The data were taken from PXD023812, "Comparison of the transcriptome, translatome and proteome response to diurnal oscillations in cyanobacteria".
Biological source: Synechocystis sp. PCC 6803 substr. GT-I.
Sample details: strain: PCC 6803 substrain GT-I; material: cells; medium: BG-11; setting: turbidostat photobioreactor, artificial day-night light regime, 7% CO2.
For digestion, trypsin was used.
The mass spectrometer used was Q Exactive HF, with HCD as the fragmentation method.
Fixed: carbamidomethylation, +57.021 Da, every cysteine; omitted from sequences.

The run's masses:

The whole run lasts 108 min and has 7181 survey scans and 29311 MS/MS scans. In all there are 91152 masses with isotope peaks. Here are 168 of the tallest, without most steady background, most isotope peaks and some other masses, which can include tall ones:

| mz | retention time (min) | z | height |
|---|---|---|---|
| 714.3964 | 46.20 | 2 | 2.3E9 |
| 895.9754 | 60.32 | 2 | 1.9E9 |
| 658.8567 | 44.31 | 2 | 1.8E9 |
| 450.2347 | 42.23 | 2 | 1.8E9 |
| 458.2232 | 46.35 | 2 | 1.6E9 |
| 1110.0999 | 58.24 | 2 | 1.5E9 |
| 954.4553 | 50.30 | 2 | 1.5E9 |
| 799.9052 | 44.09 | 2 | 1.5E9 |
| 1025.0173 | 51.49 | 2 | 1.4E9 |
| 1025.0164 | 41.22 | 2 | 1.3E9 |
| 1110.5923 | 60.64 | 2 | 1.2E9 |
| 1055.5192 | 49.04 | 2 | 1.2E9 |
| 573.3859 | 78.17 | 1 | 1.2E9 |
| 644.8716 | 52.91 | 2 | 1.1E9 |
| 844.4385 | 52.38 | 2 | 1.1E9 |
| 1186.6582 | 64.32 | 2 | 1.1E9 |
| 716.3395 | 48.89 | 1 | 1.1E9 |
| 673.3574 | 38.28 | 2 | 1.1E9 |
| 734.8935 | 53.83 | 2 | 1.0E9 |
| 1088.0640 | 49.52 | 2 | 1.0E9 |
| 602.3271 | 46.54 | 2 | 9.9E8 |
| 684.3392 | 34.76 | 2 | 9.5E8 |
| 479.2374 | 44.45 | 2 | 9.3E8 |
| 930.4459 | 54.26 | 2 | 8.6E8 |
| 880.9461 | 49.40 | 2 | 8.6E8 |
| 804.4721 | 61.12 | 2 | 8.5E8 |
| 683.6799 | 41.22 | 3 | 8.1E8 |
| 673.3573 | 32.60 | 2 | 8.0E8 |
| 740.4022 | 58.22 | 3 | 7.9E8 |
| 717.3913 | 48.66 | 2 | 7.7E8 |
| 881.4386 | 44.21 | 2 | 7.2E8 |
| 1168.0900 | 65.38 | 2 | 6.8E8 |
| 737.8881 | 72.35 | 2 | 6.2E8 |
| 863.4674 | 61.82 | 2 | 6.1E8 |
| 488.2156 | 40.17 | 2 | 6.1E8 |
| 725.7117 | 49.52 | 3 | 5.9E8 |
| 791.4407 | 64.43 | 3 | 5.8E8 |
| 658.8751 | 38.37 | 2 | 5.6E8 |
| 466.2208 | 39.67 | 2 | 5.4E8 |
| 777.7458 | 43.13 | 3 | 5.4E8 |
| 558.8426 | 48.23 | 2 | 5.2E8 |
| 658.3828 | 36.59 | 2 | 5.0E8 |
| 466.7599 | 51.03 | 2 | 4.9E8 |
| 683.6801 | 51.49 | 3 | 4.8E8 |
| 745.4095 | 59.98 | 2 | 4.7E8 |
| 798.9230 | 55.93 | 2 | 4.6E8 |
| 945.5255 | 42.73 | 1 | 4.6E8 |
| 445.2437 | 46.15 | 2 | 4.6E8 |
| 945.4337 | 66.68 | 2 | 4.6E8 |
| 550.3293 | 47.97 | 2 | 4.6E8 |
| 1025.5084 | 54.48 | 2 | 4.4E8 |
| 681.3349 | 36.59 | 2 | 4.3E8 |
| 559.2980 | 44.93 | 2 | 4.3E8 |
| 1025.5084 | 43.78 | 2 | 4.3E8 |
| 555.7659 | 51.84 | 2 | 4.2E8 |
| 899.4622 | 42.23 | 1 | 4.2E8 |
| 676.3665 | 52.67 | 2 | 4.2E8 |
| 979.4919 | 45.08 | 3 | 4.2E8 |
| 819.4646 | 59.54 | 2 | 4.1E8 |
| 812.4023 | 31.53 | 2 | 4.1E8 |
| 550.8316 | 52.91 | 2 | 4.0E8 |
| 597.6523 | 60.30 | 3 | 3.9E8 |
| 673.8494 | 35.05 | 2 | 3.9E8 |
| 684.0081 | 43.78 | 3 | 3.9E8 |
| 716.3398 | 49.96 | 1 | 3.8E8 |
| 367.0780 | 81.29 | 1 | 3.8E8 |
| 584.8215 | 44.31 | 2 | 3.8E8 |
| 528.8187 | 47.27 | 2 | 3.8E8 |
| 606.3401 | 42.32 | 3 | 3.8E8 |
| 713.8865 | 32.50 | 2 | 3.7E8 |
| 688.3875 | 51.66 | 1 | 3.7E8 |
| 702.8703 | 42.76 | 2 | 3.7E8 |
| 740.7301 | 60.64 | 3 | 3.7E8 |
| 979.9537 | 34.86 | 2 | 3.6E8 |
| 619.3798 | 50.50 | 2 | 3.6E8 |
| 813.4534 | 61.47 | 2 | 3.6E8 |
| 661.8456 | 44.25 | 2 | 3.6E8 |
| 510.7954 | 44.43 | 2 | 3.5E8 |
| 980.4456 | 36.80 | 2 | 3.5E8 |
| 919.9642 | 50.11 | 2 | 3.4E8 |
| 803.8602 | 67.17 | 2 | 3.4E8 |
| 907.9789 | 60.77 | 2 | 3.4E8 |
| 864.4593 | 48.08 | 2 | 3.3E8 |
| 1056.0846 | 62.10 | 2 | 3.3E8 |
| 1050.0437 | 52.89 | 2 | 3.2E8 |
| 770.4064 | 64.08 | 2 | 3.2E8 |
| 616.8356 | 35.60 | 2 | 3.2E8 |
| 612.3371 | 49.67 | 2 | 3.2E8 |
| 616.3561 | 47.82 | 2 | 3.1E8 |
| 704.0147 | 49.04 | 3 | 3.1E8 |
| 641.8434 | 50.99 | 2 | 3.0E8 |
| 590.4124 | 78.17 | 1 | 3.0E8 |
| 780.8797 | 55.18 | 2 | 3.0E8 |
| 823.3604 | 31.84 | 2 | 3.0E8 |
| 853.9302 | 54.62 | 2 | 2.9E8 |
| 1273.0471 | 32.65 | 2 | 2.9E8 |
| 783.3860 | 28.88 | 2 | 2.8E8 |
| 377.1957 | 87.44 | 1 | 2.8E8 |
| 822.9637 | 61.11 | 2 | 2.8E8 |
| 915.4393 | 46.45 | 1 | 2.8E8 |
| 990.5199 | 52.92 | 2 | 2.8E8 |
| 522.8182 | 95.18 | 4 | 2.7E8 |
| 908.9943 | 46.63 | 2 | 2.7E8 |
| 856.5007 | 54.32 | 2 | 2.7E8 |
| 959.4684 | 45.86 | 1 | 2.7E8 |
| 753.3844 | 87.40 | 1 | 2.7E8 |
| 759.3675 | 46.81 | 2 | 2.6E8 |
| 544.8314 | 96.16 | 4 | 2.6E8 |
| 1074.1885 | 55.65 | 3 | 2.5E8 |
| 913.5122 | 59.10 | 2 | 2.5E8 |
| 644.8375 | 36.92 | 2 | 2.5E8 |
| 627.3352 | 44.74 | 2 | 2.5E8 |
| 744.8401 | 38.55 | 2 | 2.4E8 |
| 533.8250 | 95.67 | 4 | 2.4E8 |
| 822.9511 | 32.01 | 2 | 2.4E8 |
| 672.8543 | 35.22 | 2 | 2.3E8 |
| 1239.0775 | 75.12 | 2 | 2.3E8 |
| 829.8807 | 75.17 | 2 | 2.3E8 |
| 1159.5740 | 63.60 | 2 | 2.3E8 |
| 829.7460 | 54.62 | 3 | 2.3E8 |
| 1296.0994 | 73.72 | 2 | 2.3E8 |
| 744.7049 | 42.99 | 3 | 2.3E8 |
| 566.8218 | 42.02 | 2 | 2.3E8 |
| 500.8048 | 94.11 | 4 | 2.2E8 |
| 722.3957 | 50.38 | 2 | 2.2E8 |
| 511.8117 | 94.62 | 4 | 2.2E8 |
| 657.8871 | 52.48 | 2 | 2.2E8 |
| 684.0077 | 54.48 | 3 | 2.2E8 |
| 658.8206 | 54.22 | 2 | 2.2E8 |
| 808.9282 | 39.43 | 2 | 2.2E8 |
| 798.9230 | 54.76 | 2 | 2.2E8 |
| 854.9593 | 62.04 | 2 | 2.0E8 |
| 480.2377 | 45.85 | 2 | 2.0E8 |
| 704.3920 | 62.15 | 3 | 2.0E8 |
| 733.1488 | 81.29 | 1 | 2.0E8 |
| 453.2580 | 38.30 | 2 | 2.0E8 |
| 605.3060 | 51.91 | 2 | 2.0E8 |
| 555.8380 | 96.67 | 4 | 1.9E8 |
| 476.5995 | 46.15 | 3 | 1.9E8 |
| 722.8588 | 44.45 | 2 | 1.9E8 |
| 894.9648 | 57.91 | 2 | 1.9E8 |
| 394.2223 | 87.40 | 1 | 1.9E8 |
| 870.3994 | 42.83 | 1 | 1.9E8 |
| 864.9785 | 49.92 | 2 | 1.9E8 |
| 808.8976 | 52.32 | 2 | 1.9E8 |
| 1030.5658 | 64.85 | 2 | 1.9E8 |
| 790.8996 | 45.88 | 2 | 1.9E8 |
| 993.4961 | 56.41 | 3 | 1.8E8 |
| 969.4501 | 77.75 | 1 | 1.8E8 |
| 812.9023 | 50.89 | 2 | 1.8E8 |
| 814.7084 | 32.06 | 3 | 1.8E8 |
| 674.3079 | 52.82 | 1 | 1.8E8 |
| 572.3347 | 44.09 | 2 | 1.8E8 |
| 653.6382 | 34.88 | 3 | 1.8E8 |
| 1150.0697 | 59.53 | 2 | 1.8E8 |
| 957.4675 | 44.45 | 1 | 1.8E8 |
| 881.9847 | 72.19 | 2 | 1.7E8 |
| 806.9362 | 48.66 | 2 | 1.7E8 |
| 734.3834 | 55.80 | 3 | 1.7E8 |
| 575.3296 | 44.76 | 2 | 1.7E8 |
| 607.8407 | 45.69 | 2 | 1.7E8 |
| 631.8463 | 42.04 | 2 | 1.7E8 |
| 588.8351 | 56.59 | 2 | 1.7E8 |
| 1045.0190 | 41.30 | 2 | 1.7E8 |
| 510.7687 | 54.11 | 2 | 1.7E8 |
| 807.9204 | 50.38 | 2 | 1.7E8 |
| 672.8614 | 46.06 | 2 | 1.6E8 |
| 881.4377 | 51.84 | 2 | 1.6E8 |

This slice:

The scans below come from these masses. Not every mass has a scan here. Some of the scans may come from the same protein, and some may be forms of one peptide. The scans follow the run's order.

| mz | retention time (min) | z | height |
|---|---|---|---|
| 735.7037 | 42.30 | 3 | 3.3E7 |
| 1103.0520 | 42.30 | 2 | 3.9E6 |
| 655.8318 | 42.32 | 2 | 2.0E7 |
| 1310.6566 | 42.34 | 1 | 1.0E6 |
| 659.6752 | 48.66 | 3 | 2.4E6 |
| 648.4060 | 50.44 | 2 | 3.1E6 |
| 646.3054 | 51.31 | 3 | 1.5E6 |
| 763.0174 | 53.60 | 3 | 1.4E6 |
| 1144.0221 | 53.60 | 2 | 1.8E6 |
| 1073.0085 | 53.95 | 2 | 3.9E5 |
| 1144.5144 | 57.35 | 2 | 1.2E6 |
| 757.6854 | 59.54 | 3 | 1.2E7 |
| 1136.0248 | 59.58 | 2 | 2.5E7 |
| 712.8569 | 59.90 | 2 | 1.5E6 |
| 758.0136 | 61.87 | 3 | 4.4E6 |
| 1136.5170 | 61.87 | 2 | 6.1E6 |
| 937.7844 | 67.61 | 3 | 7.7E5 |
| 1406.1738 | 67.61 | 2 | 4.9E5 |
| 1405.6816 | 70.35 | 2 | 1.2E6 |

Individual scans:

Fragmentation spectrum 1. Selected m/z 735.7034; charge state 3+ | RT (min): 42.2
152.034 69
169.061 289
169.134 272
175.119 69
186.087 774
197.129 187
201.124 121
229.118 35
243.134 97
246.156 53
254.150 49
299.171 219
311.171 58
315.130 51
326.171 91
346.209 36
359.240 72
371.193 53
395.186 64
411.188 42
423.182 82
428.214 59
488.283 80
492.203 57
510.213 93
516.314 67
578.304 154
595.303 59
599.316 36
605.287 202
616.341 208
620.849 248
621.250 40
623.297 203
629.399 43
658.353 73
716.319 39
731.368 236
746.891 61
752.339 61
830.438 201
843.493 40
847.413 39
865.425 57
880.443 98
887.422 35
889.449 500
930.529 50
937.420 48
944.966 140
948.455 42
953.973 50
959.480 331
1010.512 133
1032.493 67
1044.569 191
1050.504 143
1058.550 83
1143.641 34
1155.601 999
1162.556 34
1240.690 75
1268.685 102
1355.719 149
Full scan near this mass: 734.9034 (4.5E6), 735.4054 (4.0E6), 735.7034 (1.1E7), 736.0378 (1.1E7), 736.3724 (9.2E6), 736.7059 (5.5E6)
Peptide matches:
* GQLEPGMHSIPVEVDQEIAR [near certain, 99%]
From: Adenosylhomocysteinase (ahcY, P74008)
Identified fragments:
152.034 69 ?
169.061 289 b(2)-NH3+
169.134 272 PV-CO internal
175.119 69 y(1)+
186.087 774 b(2)+
197.129 187 PV internal
201.124 121 SI internal
229.118 35 ?
243.134 97 LE internal
246.156 53 y(2)+
254.150 49 ?
299.171 219 b(3)+
311.171 58 ?
315.130 51 ?
326.171 91 ?
346.209 36 ?
359.240 72 y(3)+
371.193 53 QLE internal
395.186 64 ?
411.188 42 b(4)-NH3+
423.182 82 PGMH internal
428.214 59 b(4)+
488.283 80 y(4)+
492.203 57 ?
510.213 93 PGMHS internal
516.314 67 ?
578.304 154 y(10)++
595.303 59 ?
599.316 36 y(5)-NH3+
605.287 202 ?
616.341 208 y(5)+
620.849 248 ?
621.250 40 ?
623.297 203 PGMHSI internal
629.399 43 ?
658.353 73 ?
716.319 39 ?
731.368 236 y(6)+
746.891 61 y(13)++
752.339 61 ?
830.438 201 y(7)+
843.493 40 ?
847.413 39 ?
865.425 57 ?
880.443 98 y(16)-H2O++
887.422 35 ?
889.449 500 y(16)++
930.529 50 ?
937.420 48 b(9)+
944.966 140 y(17)-H2O++
948.455 42 ?
953.973 50 y(17)++
959.480 331 y(8)+
1010.512 133 y(18)++
1032.493 67 b(10)-H2O+
1044.569 191 ?
1050.504 143 b(10)+
1058.550 83 y(9)+
1143.641 34 ?
1155.601 999 y(10)+
1162.556 34 ?
1240.690 75 ?
1268.685 102 y(11)+
1355.719 149 y(12)+
Further peaks fit a co-eluting peptide: EVPVNSDVLGIQAK, 2+, precursor 734.90. Ions: 229.118: b(2)+, 326.171: b(3)+, 346.209: y(3)+, 516.314: y(5)+, 629.399: y(6)+, 843.493: y(8)+, 930.529: y(9)+, 1044.569: y(10)+, 1143.641: y(11)+, 1240.690: y(12)+

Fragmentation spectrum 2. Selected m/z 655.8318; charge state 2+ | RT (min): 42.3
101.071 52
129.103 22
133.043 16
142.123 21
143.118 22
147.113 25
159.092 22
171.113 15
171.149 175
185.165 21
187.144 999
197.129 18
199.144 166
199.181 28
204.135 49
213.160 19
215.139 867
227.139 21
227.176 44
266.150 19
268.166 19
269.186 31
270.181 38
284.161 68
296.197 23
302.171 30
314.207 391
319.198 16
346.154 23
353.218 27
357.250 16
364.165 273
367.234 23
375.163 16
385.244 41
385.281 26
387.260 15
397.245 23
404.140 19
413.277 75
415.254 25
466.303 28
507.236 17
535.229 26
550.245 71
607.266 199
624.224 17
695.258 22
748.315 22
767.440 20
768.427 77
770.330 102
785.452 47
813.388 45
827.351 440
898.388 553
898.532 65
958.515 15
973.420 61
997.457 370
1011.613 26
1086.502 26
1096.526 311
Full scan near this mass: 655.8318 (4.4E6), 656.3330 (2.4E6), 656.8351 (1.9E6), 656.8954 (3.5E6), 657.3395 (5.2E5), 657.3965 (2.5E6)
Peptide matches:
* TIVVAGYGWCGK [near certain, 99%]
From: Adenosylhomocysteinase (ahcY, P74008)
Identified fragments:
101.071 52 ?
129.103 22 y(1)-H2O+
133.043 16 immonium C(cam)
142.123 21 ?
143.118 22 VA-CO internal
147.113 25 y(1)+
159.092 22 immonium W
171.113 15 VA internal
171.149 175 VV-CO internal
185.165 21 IV-CO internal
187.144 999 a(2)+
197.129 18 b(2)-H2O+
199.144 166 VV internal
199.181 28 ?
204.135 49 y(2)+
213.160 19 IV internal
215.139 867 b(2)+
227.139 21 ?
227.176 44 ?
266.150 19 ?
268.166 19 ?
269.186 31 ?
270.181 38 VVA internal
284.161 68 ?
296.197 23 b(3)-H2O+
302.171 30 ?
314.207 391 b(3)+
319.198 16 ?
346.154 23 y(3)-H2O+
353.218 27 ?
357.250 16 ?
364.165 273 y(3)+
367.234 23 ?
375.163 16 ?
385.244 41 ?
385.281 26 a(4)+
387.260 15 ?
397.245 23 ?
404.140 19 GWC internal
413.277 75 b(4)+
415.254 25 ?
466.303 28 b(5)-H2O+
507.236 17 ?
535.229 26 ?
550.245 71 y(4)+
607.266 199 y(5)+
624.224 17 ?
695.258 22 ?
748.315 22 ?
767.440 20 ?
768.427 77 ?
770.330 102 y(6)+
785.452 47 ?
813.388 45 ?
827.351 440 y(7)+
898.388 553 y(8)+
898.532 65 ?
958.515 15 ?
973.420 61 ?
997.457 370 y(9)+
1011.613 26 ?
1086.502 26 ?
1096.526 311 y(10)+

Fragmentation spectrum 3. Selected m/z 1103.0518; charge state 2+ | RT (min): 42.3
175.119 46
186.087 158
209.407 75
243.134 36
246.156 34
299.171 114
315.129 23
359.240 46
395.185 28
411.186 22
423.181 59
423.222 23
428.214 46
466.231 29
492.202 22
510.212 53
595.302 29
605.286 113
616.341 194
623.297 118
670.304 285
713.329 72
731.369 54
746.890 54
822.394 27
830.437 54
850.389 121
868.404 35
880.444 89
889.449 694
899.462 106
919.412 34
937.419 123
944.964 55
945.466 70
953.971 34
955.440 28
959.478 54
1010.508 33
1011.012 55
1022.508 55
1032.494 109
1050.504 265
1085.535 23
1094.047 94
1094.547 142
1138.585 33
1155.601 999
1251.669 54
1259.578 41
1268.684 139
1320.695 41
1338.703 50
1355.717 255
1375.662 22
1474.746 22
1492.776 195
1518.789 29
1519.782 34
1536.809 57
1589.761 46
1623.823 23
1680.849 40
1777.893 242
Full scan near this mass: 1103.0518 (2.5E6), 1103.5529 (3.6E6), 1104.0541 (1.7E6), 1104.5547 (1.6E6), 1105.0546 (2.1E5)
The same neutral mass as scan 1, at another charge and at about the same time. Recurring here: scan 1's y(8)+, y(10)+, y(11)+, y(12)+, y(13)++, y(16)++, y(17)++ and y(18)++.
Peptide matches:
* GQLEPGMHSIPVEVDQEIAR [near certain, 99%]
From: Adenosylhomocysteinase (ahcY, P74008)
Identified fragments:
175.119 46 y(1)+
186.087 158 b(2)+
209.407 75 ?
243.134 36 LE internal
246.156 34 y(2)+
299.171 114 b(3)+
315.129 23 ?
359.240 46 y(3)+
395.185 28 ?
411.186 22 b(4)-NH3+
423.181 59 PGMH internal
423.222 23 ?
428.214 46 b(4)+
466.231 29 ?
492.202 22 ?
510.212 53 PGMHS internal
595.302 29 ?
605.286 113 ?
616.341 194 y(5)+
623.297 118 PGMHSI internal
670.304 285 ?
713.329 72 b(7)+
731.369 54 y(6)+
746.890 54 y(13)++
822.394 27 a(8)+
830.437 54 y(7)+
850.389 121 b(8)+
868.404 35 ?
880.444 89 y(16)-H2O++
889.449 694 y(16)++
899.462 106 ?
919.412 34 b(9)-H2O+
937.419 123 b(9)+
944.964 55 y(17)-H2O++
945.466 70 y(17)-NH3++
953.971 34 y(17)++
955.440 28 ?
959.478 54 y(8)+
1010.508 33 y(18)++
1011.012 55 y(18)++ iso1
1022.508 55 a(10)+
1032.494 109 b(10)-H2O+
1050.504 265 b(10)+
1085.535 23 ?
1094.047 94 precursor-H2O++
1094.547 142 precursor-NH3++
1138.585 33 ?
1155.601 999 y(10)+
1251.669 54 y(11)-NH3+
1259.578 41 ?
1268.684 139 y(11)+
1320.695 41 ?
1338.703 50 ?
1355.717 255 y(12)+
1375.662 22 b(13)+
1474.746 22 b(14)+
1492.776 195 y(13)+
1518.789 29 ?
1519.782 34 ?
1536.809 57 ?
1589.761 46 b(15)+
1623.823 23 y(14)+
1680.849 40 y(15)+
1777.893 242 y(16)+

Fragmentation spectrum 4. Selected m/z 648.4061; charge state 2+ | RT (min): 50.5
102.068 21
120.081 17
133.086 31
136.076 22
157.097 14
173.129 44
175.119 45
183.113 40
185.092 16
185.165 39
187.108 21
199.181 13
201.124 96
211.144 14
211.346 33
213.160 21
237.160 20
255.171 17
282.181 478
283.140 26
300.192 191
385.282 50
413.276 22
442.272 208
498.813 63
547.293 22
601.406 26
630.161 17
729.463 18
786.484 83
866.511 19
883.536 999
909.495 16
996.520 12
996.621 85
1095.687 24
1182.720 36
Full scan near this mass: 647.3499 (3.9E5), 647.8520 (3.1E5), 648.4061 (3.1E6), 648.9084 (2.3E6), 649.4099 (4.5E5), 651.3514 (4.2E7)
Peptide matches:
* ISVLPGQTLVLR [near certain, 99%]
From: Sll1186 protein (sll1186, P72847)
Identified fragments:
102.068 21 ?
120.081 17 ?
133.086 31 ?
136.076 22 ?
157.097 14 ?
173.129 44 a(2)+
175.119 45 y(1)+
183.113 40 b(2)-H2O+
185.092 16 ?
185.165 39 VL-CO internal
187.108 21 SV internal
199.181 13 ?
201.124 96 b(2)+
211.144 14 LP internal
211.346 33 ?
213.160 21 VL internal
237.160 20 ?
255.171 17 ?
282.181 478 b(3)-H2O+
283.140 26 PGQ internal
300.192 191 b(3)+
385.282 50 a(4)+
413.276 22 b(4)+
442.272 208 y(8)++
498.813 63 y(9)++
547.293 22 ?
601.406 26 y(5)+
630.161 17 ?
729.463 18 y(6)+
786.484 83 y(7)+
866.511 19 y(8)-NH3+
883.536 999 y(8)+
909.495 16 ?
996.520 12 ?
996.621 85 y(9)+
1095.687 24 y(10)+
1182.720 36 y(11)+

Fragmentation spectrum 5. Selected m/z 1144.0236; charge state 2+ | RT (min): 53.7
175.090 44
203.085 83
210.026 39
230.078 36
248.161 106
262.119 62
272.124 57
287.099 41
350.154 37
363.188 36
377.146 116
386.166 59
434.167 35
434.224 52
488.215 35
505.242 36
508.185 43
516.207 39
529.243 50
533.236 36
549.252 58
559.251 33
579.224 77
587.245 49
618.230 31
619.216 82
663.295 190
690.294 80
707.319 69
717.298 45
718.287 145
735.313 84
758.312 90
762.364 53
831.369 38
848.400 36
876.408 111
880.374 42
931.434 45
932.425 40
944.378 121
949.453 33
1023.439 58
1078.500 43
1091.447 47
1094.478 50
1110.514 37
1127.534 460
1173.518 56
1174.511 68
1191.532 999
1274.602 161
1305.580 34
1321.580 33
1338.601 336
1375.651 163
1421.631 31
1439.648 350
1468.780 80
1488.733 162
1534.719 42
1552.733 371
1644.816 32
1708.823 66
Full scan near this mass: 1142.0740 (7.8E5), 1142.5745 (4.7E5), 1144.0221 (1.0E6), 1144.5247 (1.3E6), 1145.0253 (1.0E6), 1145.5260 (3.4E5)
Peptide matches:
* AMFNDGVLTFPAM[+15.9949]NVNDADTK [near certain, 99%]
From: Adenosylhomocysteinase (ahcY, P74008)
Identified fragments:
175.090 44 a(2)+
203.085 83 b(2)+
210.026 39 ?
230.078 36 ND internal
248.161 106 y(2)+
262.119 62 FN internal
272.124 57 DGV internal
287.099 41 NDG internal
350.154 37 b(3)+
363.188 36 y(3)+
377.146 116 FND internal
386.166 59 NDGV internal
434.167 35 FNDG internal
434.224 52 y(4)+
488.215 35 ?
505.242 36 ?
508.185 43 MFND internal
516.207 39 ?
529.243 50 PAM[+15.9949]NV internal
533.236 36 ?
549.252 58 y(5)+
559.251 33 ?
579.224 77 b(5)+
587.245 49 ?
618.230 31 b(6)-H2O+
619.216 82 b(6)-NH3+
663.295 190 y(6)+
690.294 80 ?
707.319 69 a(7)+
717.298 45 b(7)-H2O+
718.287 145 b(7)-NH3+
735.313 84 b(7)+
758.312 90 ?
762.364 53 y(7)+
831.369 38 b(8)-NH3+
848.400 36 b(8)+
876.408 111 y(8)+
880.374 42 ?
931.434 45 b(9)-H2O+
932.425 40 b(9)-NH3+
944.378 121 ?
949.453 33 b(9)+
1023.439 58 y(9)+
1078.500 43 b(10)-H2O+
1091.447 47 ?
1094.478 50 y(10)+
1110.514 37 ?
1127.534 460 y(11)-CH4SO+
1173.518 56 y(11)-H2O+
1174.511 68 y(11)-NH3+
1191.532 999 y(11)+
1274.602 161 y(12)-CH4SO+
1305.580 34 ?
1321.580 33 y(12)-NH3+
1338.601 336 y(12)+
1375.651 163 y(13)-CH4SO+
1421.631 31 y(13)-H2O+
1439.648 350 y(13)+
1468.780 80 ?
1488.733 162 y(14)-CH4SO+
1534.719 42 y(14)-H2O+
1552.733 371 y(14)+
1644.816 32 y(16)-CH4SO+
1708.823 66 y(16)+

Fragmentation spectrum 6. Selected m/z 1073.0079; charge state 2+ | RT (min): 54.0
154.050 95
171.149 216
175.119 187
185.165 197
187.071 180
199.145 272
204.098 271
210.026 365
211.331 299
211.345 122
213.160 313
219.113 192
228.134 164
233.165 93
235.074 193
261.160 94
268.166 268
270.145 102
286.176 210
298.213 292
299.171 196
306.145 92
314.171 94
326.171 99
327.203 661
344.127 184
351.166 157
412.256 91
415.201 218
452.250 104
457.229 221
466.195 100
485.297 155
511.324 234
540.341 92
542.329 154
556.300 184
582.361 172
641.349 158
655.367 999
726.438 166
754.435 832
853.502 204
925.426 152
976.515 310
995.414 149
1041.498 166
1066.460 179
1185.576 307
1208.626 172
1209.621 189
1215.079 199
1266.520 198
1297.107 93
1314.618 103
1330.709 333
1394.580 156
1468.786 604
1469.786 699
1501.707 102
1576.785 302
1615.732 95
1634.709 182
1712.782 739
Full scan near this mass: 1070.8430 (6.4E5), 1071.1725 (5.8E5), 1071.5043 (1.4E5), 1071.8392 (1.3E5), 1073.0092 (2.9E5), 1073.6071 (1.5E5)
Peptide matches:
* LVNLAAAEGHPSAVMDMSFAN [very likely, 90%]
From: Adenosylhomocysteinase (ahcY, P74008)
Identified fragments:
154.050 95 ?
171.149 216 ?
175.119 187 ?
185.165 197 a(2)+
187.071 180 y(2)-NH3+
199.145 272 ?
204.098 271 y(2)+
210.026 365 ?
211.331 299 ?
211.345 122 ?
213.160 313 b(2)+
219.113 192 ?
228.134 164 ?
233.165 93 ?
235.074 193 ?
261.160 94 ?
268.166 268 ?
270.145 102 ?
286.176 210 ?
298.213 292 ?
299.171 196 NLA internal
306.145 92 SFA internal
314.171 94 ?
326.171 99 ?
327.203 661 b(3)+
344.127 184 ?
351.166 157 y(3)+
412.256 91 ?
415.201 218 ?
452.250 104 ?
457.229 221 ?
466.195 100 ?
485.297 155 ?
511.324 234 b(5)+
540.341 92 ?
542.329 154 ?
556.300 184 ?
582.361 172 b(6)+
641.349 158 ?
655.367 999 ?
726.438 166 ?
754.435 832 ?
853.502 204 ?
925.426 152 ?
976.515 310 b(10)+
995.414 149 ?
1041.498 166 ?
1066.460 179 ?
1185.576 307 ?
1208.626 172 ?
1209.621 189 ?
1215.079 199 ?
1266.520 198 ?
1297.107 93 ?
1314.618 103 ?
1330.709 333 b(14)+
1394.580 156 ?
1468.786 604 ?
1469.786 699 ?
1501.707 102 ?
1576.785 302 b(16)+
1615.732 95 ?
1634.709 182 y(16)+
1712.782 739 ?

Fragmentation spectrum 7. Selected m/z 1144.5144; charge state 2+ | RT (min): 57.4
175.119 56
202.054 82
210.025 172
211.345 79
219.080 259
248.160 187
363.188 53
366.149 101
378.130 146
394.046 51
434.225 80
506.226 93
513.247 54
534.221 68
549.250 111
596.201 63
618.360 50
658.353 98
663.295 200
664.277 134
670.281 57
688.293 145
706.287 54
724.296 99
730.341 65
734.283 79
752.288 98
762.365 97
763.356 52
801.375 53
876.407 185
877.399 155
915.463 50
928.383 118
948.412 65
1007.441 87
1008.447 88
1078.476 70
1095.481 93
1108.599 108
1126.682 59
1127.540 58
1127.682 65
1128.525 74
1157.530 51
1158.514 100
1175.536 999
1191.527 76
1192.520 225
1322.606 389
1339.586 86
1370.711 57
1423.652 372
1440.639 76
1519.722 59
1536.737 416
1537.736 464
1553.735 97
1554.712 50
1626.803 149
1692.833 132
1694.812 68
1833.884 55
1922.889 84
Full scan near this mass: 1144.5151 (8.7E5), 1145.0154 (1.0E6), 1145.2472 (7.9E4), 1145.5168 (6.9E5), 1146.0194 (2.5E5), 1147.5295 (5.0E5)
Relative to scan 5, this peptide measures about 0.98 Da heavier. Shared peaks include that scan's y(2)+, y(3)+, y(4)+, y(5)+, y(6)+, y(7)+ and y(8)+.
Peptide matches:
* AM[+15.9949]FN[+0.9840]DGVLTFPAMNVNDADTK [very likely, 95%]
From: Adenosylhomocysteinase (ahcY, P74008)
Identified fragments:
175.119 56 ?
202.054 82 ?
210.025 172 ?
211.345 79 ?
219.080 259 b(2)+
248.160 187 y(2)+
363.188 53 y(3)+
366.149 101 b(3)+
378.130 146 FN[+0.9840]D internal
394.046 51 ?
434.225 80 y(4)+
506.226 93 ?
513.247 54 PAMNV internal
534.221 68 ?
549.250 111 y(5)+
596.201 63 b(5)+
618.360 50 ?
658.353 98 ?
663.295 200 y(6)+
664.277 134 ?
670.281 57 ?
688.293 145 b(7)-CH4SO+
706.287 54 ?
724.296 99 a(7)+
730.341 65 ?
734.283 79 b(7)-H2O+
752.288 98 b(7)+
762.365 97 y(7)+
763.356 52 ?
801.375 53 b(8)-CH4SO+
876.407 185 y(8)+
877.399 155 ?
915.463 50 ?
928.383 118 ?
948.412 65 b(9)-H2O+
1007.441 87 y(9)+
1008.447 88 y(9)+ iso1
1078.476 70 y(10)+
1095.481 93 b(10)-H2O+
1108.599 108 ?
1126.682 59 ?
1127.540 58 ?
1127.682 65 ?
1128.525 74 ?
1157.530 51 y(11)-H2O+
1158.514 100 y(11)-NH3+
1175.536 999 y(11)+
1191.527 76 ?
1192.520 225 ?
1322.606 389 y(12)+
1339.586 86 ?
1370.711 57 ?
1423.652 372 y(13)+
1440.639 76 ?
1519.722 59 y(14)-NH3+
1536.737 416 y(14)+
1537.736 464 y(14)+ iso1
1553.735 97 ?
1554.712 50 ?
1626.803 149 ?
1692.833 132 y(16)+
1694.812 68 ?
1833.884 55 ?
1922.889 84 y(18)+

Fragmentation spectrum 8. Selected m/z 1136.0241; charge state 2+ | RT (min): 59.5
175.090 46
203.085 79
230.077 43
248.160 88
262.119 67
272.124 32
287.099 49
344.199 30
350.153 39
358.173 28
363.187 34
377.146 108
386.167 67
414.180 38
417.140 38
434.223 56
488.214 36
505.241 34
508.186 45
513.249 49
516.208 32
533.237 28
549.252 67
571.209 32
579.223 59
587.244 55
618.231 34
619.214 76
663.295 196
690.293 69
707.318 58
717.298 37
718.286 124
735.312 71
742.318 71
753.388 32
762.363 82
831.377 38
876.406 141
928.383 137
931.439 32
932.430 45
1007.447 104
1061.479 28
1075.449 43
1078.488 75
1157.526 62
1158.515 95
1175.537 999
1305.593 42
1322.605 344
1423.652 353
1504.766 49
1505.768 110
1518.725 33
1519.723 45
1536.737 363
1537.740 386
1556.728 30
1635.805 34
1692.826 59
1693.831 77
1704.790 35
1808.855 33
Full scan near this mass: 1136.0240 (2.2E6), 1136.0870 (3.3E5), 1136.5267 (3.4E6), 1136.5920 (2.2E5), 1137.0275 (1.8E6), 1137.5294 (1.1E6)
Relative to scan 5, the neutral mass is about 16.00 Da lighter. Recurring here: that scan's b(7)+, y(2)+, y(3)+, y(4)+, y(5)+, y(6)+, y(7)+ and y(8)+. Shifted by that mass: scan 5's y(9)+ to 1007.447, y(10)+ to 1078.488, y(11)+ to 1175.537, y(12)+ to 1322.605, y(13)+ to 1423.652.
Peptide matches:
* AMFNDGVLTFPAMNVNDADTK [near certain, 99%]
From: Adenosylhomocysteinase (ahcY, P74008)
Identified fragments:
175.090 46 a(2)+
203.085 79 b(2)+
230.077 43 ND internal
248.160 88 y(2)+
262.119 67 FN internal
272.124 32 DGV internal
287.099 49 NDG internal
344.199 30 ?
350.153 39 b(3)+
358.173 28 ?
363.187 34 y(3)+
377.146 108 FND internal
386.167 67 NDGV internal
414.180 38 PAMN internal
417.140 38 ?
434.223 56 y(4)+
488.214 36 ?
505.241 34 ?
508.186 45 MFND internal
513.249 49 PAMNV internal
516.208 32 ?
533.237 28 ?
549.252 67 y(5)+
571.209 32 ?
579.223 59 b(5)+
587.244 55 ?
618.231 34 b(6)-H2O+
619.214 76 b(6)-NH3+
663.295 196 y(6)+
690.293 69 ?
707.318 58 a(7)+
717.298 37 b(7)-H2O+
718.286 124 b(7)-NH3+
735.312 71 b(7)+
742.318 71 ?
753.388 32 ?
762.363 82 y(7)+
831.377 38 b(8)-NH3+
876.406 141 y(8)+
928.383 137 ?
931.439 32 b(9)-H2O+
932.430 45 ?
1007.447 104 y(9)+
1061.479 28 ?
1075.449 43 ?
1078.488 75 y(10)+
1157.526 62 y(11)-H2O+
1158.515 95 y(11)-NH3+
1175.537 999 y(11)+
1305.593 42 ?
1322.605 344 y(12)+
1423.652 353 y(13)+
1504.766 49 ?
1505.768 110 ?
1518.725 33 y(14)-H2O+
1519.723 45 y(14)-NH3+
1536.737 363 y(14)+
1537.740 386 y(14)+ iso1
1556.728 30 ?
1635.805 34 y(15)+
1692.826 59 y(16)+
1693.831 77 y(16)+ iso1
1704.790 35 b(16)-H2O+
1808.855 33 ?

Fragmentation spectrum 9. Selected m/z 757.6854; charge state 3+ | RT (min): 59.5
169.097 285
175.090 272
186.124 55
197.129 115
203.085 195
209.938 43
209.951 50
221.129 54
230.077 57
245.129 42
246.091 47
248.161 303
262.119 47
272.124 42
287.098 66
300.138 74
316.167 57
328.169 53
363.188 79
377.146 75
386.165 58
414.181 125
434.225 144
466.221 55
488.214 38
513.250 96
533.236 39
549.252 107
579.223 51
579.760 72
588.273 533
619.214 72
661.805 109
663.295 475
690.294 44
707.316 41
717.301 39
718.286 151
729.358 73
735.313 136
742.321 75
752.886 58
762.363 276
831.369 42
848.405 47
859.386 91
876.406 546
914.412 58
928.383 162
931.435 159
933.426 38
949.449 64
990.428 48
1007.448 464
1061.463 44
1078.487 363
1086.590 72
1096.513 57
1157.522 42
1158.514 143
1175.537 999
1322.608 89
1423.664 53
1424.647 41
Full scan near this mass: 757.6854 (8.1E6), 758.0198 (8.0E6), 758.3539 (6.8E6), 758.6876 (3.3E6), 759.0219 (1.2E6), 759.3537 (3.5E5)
Same neutral mass as scan 8, in a different charge state and at about the same time. Shared peaks include that scan's y(6)+, y(7)+, y(8)+, y(9)+, y(10)+, y(11)+, y(12)+ and y(13)+.
Peptide matches:
* AMFNDGVLTFPAMNVNDADTK [near certain, 99%]
From: Adenosylhomocysteinase (ahcY, P74008)
Identified fragments:
169.097 285 PA internal
175.090 272 a(2)+
186.124 55 ?
197.129 115 ?
203.085 195 b(2)+
209.938 43 ?
209.951 50 ?
221.129 54 ?
230.077 57 ND internal
245.129 42 FP internal
246.091 47 MN internal
248.161 303 y(2)+
262.119 47 FN internal
272.124 42 DGV internal
287.098 66 NDG internal
300.138 74 PAM internal
316.167 57 FPA internal
328.169 53 ?
363.188 79 y(3)+
377.146 75 FND internal
386.165 58 NDGV internal
414.181 125 PAMN internal
434.225 144 y(4)+
466.221 55 ?
488.214 38 ?
513.250 96 PAMNV internal
533.236 39 ?
549.252 107 y(5)+
579.223 51 b(5)+
579.760 72 y(11)-NH3++
588.273 533 y(11)++
619.214 72 b(6)-NH3+
661.805 109 y(12)++
663.295 475 y(6)+
690.294 44 ?
707.316 41 a(7)+
717.301 39 b(7)-H2O+
718.286 151 b(7)-NH3+
729.358 73 ?
735.313 136 b(7)+
742.321 75 ?
752.886 58 ?
762.363 276 y(7)+
831.369 42 b(8)-NH3+
848.405 47 b(8)+
859.386 91 y(8)-NH3+
876.406 546 y(8)+
914.412 58 ?
928.383 162 ?
931.435 159 b(9)-H2O+
933.426 38 ?
949.449 64 b(9)+
990.428 48 y(9)-NH3+
1007.448 464 y(9)+
1061.463 44 y(10)-NH3+
1078.487 363 y(10)+
1086.590 72 ?
1096.513 57 b(10)+
1157.522 42 y(11)-H2O+
1158.514 143 y(11)-NH3+
1175.537 999 y(11)+
1322.608 89 y(12)+
1423.664 53 y(13)+
1424.647 41 ?

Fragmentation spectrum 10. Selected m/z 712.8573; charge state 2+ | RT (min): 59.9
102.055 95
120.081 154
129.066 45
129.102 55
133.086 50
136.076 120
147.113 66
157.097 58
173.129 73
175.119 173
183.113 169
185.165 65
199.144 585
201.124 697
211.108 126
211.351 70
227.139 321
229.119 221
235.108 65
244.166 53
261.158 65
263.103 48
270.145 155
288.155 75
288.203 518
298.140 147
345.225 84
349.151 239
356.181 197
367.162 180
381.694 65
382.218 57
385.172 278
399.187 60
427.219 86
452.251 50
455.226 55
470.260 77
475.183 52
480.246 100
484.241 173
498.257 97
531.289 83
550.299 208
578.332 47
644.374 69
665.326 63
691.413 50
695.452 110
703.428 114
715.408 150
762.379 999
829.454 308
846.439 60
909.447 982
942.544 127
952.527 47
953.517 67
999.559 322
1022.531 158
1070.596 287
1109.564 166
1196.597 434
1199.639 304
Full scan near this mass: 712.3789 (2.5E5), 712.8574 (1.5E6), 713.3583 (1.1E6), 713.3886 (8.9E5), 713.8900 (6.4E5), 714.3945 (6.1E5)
Peptide matches:
* EVSSIFPDFDLR [near certain, 99%]
From: Sll1186 protein (sll1186, P72847)
Identified fragments:
102.055 95 a(1)+
120.081 154 immonium F
129.066 45 ?
129.102 55 ?
133.086 50 ?
136.076 120 ?
147.113 66 ?
157.097 58 ?
173.129 73 ?
175.119 173 y(1)+
183.113 169 ?
185.165 65 ?
199.144 585 ?
201.124 697 a(2)+
211.108 126 b(2)-H2O+
211.351 70 ?
227.139 321 ?
229.119 221 b(2)+
235.108 65 DF-CO internal
244.166 53 ?
261.158 65 IF internal
263.103 48 DF internal
270.145 155 ?
288.155 75 a(3)+
288.203 518 y(2)+
298.140 147 b(3)-H2O+
345.225 84 ?
349.151 239 ?
356.181 197 ?
367.162 180 ?
381.694 65 y(6)++
382.218 57 ?
385.172 278 b(4)-H2O+
399.187 60 ?
427.219 86 ?
452.251 50 ?
455.226 55 y(7)++
470.260 77 ?
475.183 52 PDFD internal
480.246 100 ?
484.241 173 ?
498.257 97 b(5)-H2O+
531.289 83 ?
550.299 208 y(4)+
578.332 47 ?
644.374 69 ?
665.326 63 y(5)+
691.413 50 ?
695.452 110 ?
703.428 114 ?
715.408 150 ?
762.379 999 y(6)+
829.454 308 ?
846.439 60 ?
909.447 982 y(7)+
942.544 127 ?
952.527 47 ?
953.517 67 ?
999.559 322 ?
1022.531 158 y(8)+
1070.596 287 ?
1109.564 166 y(9)+
1196.597 434 y(10)+
1199.639 304 ?

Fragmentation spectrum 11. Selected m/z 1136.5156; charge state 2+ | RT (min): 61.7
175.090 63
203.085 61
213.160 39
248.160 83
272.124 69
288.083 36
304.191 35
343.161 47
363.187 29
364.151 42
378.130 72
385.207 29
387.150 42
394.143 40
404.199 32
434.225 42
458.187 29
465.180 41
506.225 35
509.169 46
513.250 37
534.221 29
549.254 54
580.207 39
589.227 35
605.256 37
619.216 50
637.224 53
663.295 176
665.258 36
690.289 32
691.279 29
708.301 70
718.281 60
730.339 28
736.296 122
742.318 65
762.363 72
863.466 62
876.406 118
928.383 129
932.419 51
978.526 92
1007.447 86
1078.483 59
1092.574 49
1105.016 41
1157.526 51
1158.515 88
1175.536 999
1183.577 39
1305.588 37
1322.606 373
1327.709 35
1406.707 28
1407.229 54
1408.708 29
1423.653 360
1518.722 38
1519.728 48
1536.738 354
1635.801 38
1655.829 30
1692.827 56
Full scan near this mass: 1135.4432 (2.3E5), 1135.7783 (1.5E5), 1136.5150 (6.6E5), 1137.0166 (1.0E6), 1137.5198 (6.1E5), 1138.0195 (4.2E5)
Compared with scan 9, the neutral mass is about 0.98 Da heavier. Recurring here: that scan's y(6)+, y(7)+, y(8)+, y(9)+, y(10)+, y(11)+, y(12)+ and y(13)+. Moved by the same mass: that scan's b(5)+ to 580.207, b(7)+ to 736.296.
Peptide matches:
* AMFN[+0.9840]DGVLTFPAMNVNDADTK [near certain, 98%]
From: Adenosylhomocysteinase (ahcY, P74008)
Identified fragments:
175.090 63 a(2)+
203.085 61 b(2)+
213.160 39 VL internal
248.160 83 y(2)+
272.124 69 DGV internal
288.083 36 N[+0.9840]DG internal
304.191 35 ?
343.161 47 ?
363.187 29 y(3)+
364.151 42 ?
378.130 72 FN[+0.9840]D internal
385.207 29 DGVL internal
387.150 42 N[+0.9840]DGV internal
394.143 40 MFN[+0.9840] internal
404.199 32 ?
434.225 42 y(4)+
458.187 29 ?
465.180 41 b(4)+
506.225 35 ?
509.169 46 MFN[+0.9840]D internal
513.250 37 PAMNV internal
534.221 29 ?
549.254 54 y(5)+
580.207 39 b(5)+
589.227 35 ?
605.256 37 ?
619.216 50 b(6)-H2O+
637.224 53 b(6)+
663.295 176 y(6)+
665.258 36 ?
690.289 32 ?
691.279 29 ?
708.301 70 a(7)+
718.281 60 b(7)-H2O+
730.339 28 ?
736.296 122 b(7)+
742.318 65 ?
762.363 72 y(7)+
863.466 62 ?
876.406 118 y(8)+
928.383 129 ?
932.419 51 b(9)-H2O+
978.526 92 ?
1007.447 86 y(9)+
1078.483 59 y(10)+
1092.574 49 ?
1105.016 41 ?
1157.526 51 y(11)-H2O+
1158.515 88 y(11)-NH3+
1175.536 999 y(11)+
1183.577 39 ?
1305.588 37 y(12)-NH3+
1322.606 373 y(12)+
1327.709 35 ?
1406.707 28 ?
1407.229 54 ?
1408.708 29 ?
1423.653 360 y(13)+
1518.722 38 y(14)-H2O+
1519.728 48 y(14)-H2O+ iso1
1536.738 354 y(14)+
1635.801 38 y(15)+
1655.829 30 ?
1692.827 56 y(16)+

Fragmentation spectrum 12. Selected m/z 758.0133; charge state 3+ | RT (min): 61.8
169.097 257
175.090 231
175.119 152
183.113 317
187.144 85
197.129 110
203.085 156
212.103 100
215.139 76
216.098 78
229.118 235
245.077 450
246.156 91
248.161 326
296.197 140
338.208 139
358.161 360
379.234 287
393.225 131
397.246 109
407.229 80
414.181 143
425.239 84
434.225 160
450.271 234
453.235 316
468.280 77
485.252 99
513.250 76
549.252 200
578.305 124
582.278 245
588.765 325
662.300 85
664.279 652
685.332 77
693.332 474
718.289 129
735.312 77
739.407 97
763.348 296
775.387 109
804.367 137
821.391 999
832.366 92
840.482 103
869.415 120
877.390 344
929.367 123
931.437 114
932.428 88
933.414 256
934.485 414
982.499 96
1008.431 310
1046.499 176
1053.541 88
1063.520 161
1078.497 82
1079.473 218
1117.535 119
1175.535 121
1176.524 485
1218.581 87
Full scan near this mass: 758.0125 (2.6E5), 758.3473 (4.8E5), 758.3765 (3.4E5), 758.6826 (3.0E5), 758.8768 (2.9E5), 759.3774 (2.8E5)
Same neutral mass as scan 11, at another charge and at about the same time. A modification may sit on another residue here, which would move the fragments between the two sites. Shared peaks include scan 11's b(2)+, y(2)+, y(4)+ and y(5)+.
Peptide matches:
* AMFNDGVLTFPAMNVN[+0.9840]DADTK [near certain, 99%]
From: Adenosylhomocysteinase (ahcY, P74008)
Identified fragments:
169.097 257 ?
175.090 231 a(2)+
175.119 152 ?
183.113 317 ?
187.144 85 ?
197.129 110 ?
203.085 156 b(2)+
212.103 100 ?
215.139 76 ?
216.098 78 ?
229.118 235 ?
245.077 450 ?
246.156 91 ?
248.161 326 y(2)+
296.197 140 ?
338.208 139 ?
358.161 360 ?
379.234 287 ?
393.225 131 ?
397.246 109 ?
407.229 80 ?
414.181 143 PAMN internal
425.239 84 ?
434.225 160 y(4)+
450.271 234 ?
453.235 316 ?
468.280 77 ?
485.252 99 ?
513.250 76 PAMNV internal
549.252 200 y(5)+
578.305 124 ?
582.278 245 ?
588.765 325 y(11)++
662.300 85 y(12)++
664.279 652 y(6)+
685.332 77 ?
693.332 474 ?
718.289 129 b(7)-NH3+
735.312 77 b(7)+
739.407 97 ?
763.348 296 y(7)+
775.387 109 ?
804.367 137 ?
821.391 999 ?
832.366 92 ?
840.482 103 ?
869.415 120 ?
877.390 344 y(8)+
929.367 123 ?
931.437 114 b(9)-H2O+
932.428 88 b(9)-NH3+
933.414 256 ?
934.485 414 ?
982.499 96 ?
1008.431 310 y(9)+
1046.499 176 ?
1053.541 88 ?
1063.520 161 ?
1078.497 82 b(10)-H2O+
1079.473 218 y(10)+
1117.535 119 ?
1175.535 121 ?
1176.524 485 y(11)+
1218.581 87 ?

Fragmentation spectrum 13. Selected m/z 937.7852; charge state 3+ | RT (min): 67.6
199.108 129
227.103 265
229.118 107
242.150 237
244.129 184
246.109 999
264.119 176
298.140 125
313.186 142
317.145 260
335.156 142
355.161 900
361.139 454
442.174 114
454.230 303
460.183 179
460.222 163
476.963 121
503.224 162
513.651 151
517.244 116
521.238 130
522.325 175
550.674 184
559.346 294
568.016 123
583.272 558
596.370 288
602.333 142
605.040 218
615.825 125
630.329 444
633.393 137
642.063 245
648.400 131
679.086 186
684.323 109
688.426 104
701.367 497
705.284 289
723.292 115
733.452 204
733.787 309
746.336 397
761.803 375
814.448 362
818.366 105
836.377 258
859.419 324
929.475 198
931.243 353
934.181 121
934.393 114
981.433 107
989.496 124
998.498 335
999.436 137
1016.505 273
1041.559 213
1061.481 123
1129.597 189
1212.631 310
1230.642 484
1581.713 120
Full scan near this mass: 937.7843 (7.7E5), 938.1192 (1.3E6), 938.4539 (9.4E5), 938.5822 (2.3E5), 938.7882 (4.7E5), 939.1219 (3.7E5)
Peptide matches:
* LQAM[+15.9949]GIAIDSLTPEQVEYIN[+0.9840]SWASGT [near certain, 98%]
From: Adenosylhomocysteinase (ahcY, P74008)
Identified fragments:
199.108 129 TP internal
227.103 265 PE internal
229.118 107 ID internal
242.150 237 b(2)+
244.129 184 ?
246.109 999 y(3)-H2O+
264.119 176 y(3)+
298.140 125 ?
313.186 142 b(3)+
317.145 260 y(4)-H2O+
335.156 142 y(4)+
355.161 900 PEQ internal
361.139 454 ?
442.174 114 ?
454.230 303 PEQV internal
460.183 179 N[+0.9840]SWA internal
460.222 163 b(4)+
476.963 121 ?
503.224 162 y(5)-H2O+
513.651 151 ?
517.244 116 b(5)+
521.238 130 y(5)+
522.325 175 ?
550.674 184 ?
559.346 294 ?
568.016 123 ?
583.272 558 PEQVE internal
596.370 288 ?
602.333 142 a(6)+
605.040 218 ?
615.825 125 ?
630.329 444 b(6)+
633.393 137 ?
642.063 245 ?
648.400 131 ?
679.086 186 ?
684.323 109 ?
688.426 104 ?
701.367 497 b(7)+
705.284 289 y(7)-H2O+
723.292 115 y(7)+
733.452 204 ?
733.787 309 ?
746.336 397 PEQVEY internal
761.803 375 ?
814.448 362 b(8)+
818.366 105 y(8)-H2O+
836.377 258 y(8)+
859.419 324 ?
929.475 198 b(9)+
931.243 353 ?
934.181 121 ?
934.393 114 ?
981.433 107 y(9)-H2O+
989.496 124 ?
998.498 335 b(10)-H2O+
999.436 137 y(9)+
1016.505 273 b(10)+
1041.559 213 ?
1061.481 123 ?
1129.597 189 b(11)+
1212.631 310 b(12)-H2O+
1230.642 484 b(12)+
1581.713 120 y(14)+

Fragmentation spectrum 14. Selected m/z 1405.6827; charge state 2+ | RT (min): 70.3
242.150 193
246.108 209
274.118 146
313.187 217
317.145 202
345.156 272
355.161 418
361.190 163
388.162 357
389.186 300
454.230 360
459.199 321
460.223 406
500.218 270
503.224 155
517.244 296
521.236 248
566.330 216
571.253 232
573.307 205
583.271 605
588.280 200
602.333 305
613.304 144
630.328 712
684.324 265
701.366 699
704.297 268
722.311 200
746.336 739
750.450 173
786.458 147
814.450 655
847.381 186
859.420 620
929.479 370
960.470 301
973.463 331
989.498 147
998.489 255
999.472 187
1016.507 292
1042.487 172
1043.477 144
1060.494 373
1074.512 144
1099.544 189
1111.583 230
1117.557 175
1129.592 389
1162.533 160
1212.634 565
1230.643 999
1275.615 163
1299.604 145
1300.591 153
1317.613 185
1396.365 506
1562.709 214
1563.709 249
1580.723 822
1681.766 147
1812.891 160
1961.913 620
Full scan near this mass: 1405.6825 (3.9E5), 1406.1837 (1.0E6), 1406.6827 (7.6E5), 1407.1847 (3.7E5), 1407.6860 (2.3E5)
Compared with scan 13, the neutral mass is about 0.98 Da lighter. Recurring here: scan 13's b(6)+, b(7)+, b(8)+, b(9)+, b(10)+, b(11)+, b(12)+ and y(5)+. Moved by the same mass: that scan's y(7)+ to 722.311, y(14)+ to 1580.723.
Peptide matches:
* LQAM[+15.9949]GIAIDSLTPEQVEYINSWASGT [near certain, 99%]
From: Adenosylhomocysteinase (ahcY, P74008)
Identified fragments:
242.150 193 b(2)+
246.108 209 y(3)-H2O+
274.118 146 SW internal
313.187 217 b(3)+
317.145 202 y(4)-H2O+
345.156 272 SWA internal
355.161 418 PEQ internal
361.190 163 ?
388.162 357 NSW internal
389.186 300 AM[+15.9949]GI internal
454.230 360 PEQV internal
459.199 321 NSWA internal
460.223 406 b(4)+
500.218 270 b(5)-NH3+
503.224 155 y(5)-H2O+
517.244 296 b(5)+
521.236 248 y(5)+
566.330 216 b(6)-CH4SO+
571.253 232 ?
573.307 205 ?
583.271 605 PEQVE internal
588.280 200 ?
602.333 305 a(6)+
613.304 144 b(6)-NH3+
630.328 712 b(6)+
684.324 265 ?
701.366 699 b(7)+
704.297 268 y(7)-H2O+
722.311 200 y(7)+
746.336 739 PEQVEY internal
750.450 173 b(8)-CH4SO+
786.458 147 a(8)+
814.450 655 b(8)+
847.381 186 ?
859.420 620 ?
929.479 370 b(9)+
960.470 301 ?
973.463 331 ?
989.498 147 ?
998.489 255 b(10)-H2O+
999.472 187 ?
1016.507 292 b(10)+
1042.487 172 ?
1043.477 144 ?
1060.494 373 ?
1074.512 144 ?
1099.544 189 ?
1111.583 230 b(11)-H2O+
1117.557 175 ?
1129.592 389 b(11)+
1162.533 160 ?
1212.634 565 b(12)-H2O+
1230.643 999 b(12)+
1275.615 163 ?
1299.604 145 ?
1300.591 153 ?
1317.613 185 ?
1396.365 506 ?
1562.709 214 y(14)-H2O+
1563.709 249 y(14)-NH3+
1580.723 822 y(14)+
1681.766 147 y(15)+
1812.891 160 b(17)+
1961.913 620 ?

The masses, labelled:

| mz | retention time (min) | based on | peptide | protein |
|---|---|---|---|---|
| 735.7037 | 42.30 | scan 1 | GQLEPGMHSIPVEVDQEIAR | ahcY |
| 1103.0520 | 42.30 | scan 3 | GQLEPGMHSIPVEVDQEIAR | ahcY |
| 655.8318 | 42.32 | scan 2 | TIVVAGYGWCGK | ahcY |
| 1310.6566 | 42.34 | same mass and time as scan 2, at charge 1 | TIVVAGYGWCGK | ahcY |
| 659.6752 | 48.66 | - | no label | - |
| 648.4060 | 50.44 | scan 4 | ISVLPGQTLVLR | Sll1186 protein (P72847) |
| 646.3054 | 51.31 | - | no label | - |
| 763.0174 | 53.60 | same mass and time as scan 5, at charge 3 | AMFNDGVLTFPAM[+15.9949]NVNDADTK | ahcY |
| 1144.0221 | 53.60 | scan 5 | AMFNDGVLTFPAM[+15.9949]NVNDADTK | ahcY |
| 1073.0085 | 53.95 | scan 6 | LVNLAAAEGHPSAVMDMSFAN | ahcY |
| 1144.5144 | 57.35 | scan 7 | AM[+15.9949]FN[+0.9840]DGVLTFPAMNVNDADTK | ahcY |
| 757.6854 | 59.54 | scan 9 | AMFNDGVLTFPAMNVNDADTK | ahcY |
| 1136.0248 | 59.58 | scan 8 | AMFNDGVLTFPAMNVNDADTK | ahcY |
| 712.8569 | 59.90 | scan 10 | EVSSIFPDFDLR | Sll1186 protein (P72847) |
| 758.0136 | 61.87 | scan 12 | AMFNDGVLTFPAMNVN[+0.9840]DADTK | ahcY |
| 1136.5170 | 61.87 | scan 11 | AMFN[+0.9840]DGVLTFPAMNVNDADTK | ahcY |
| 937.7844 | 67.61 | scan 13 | LQAM[+15.9949]GIAIDSLTPEQVEYIN[+0.9840]SWASGT | ahcY |
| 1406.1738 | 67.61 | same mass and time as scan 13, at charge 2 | LQAM[+15.9949]GIAIDSLTPEQVEYIN[+0.9840]SWASGT | ahcY |
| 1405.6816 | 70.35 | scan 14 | LQAM[+15.9949]GIAIDSLTPEQVEYINSWASGT | ahcY |

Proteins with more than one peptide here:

- Scans 1, 2, 3, 5, 6, 7, 8, 9, 11, 12, 13 and 14: 5 peptides of Adenosylhomocysteinase (ahcY, P74008). These scans cover residues 167-187, 216-227, 345-365, 378-397 and 400-425 of its 425 residues.
- Scans 4 and 10: 2 peptides of Sll1186 protein (sll1186, P72847). These scans cover residues 8-19 and 171-182 of its 216 residues.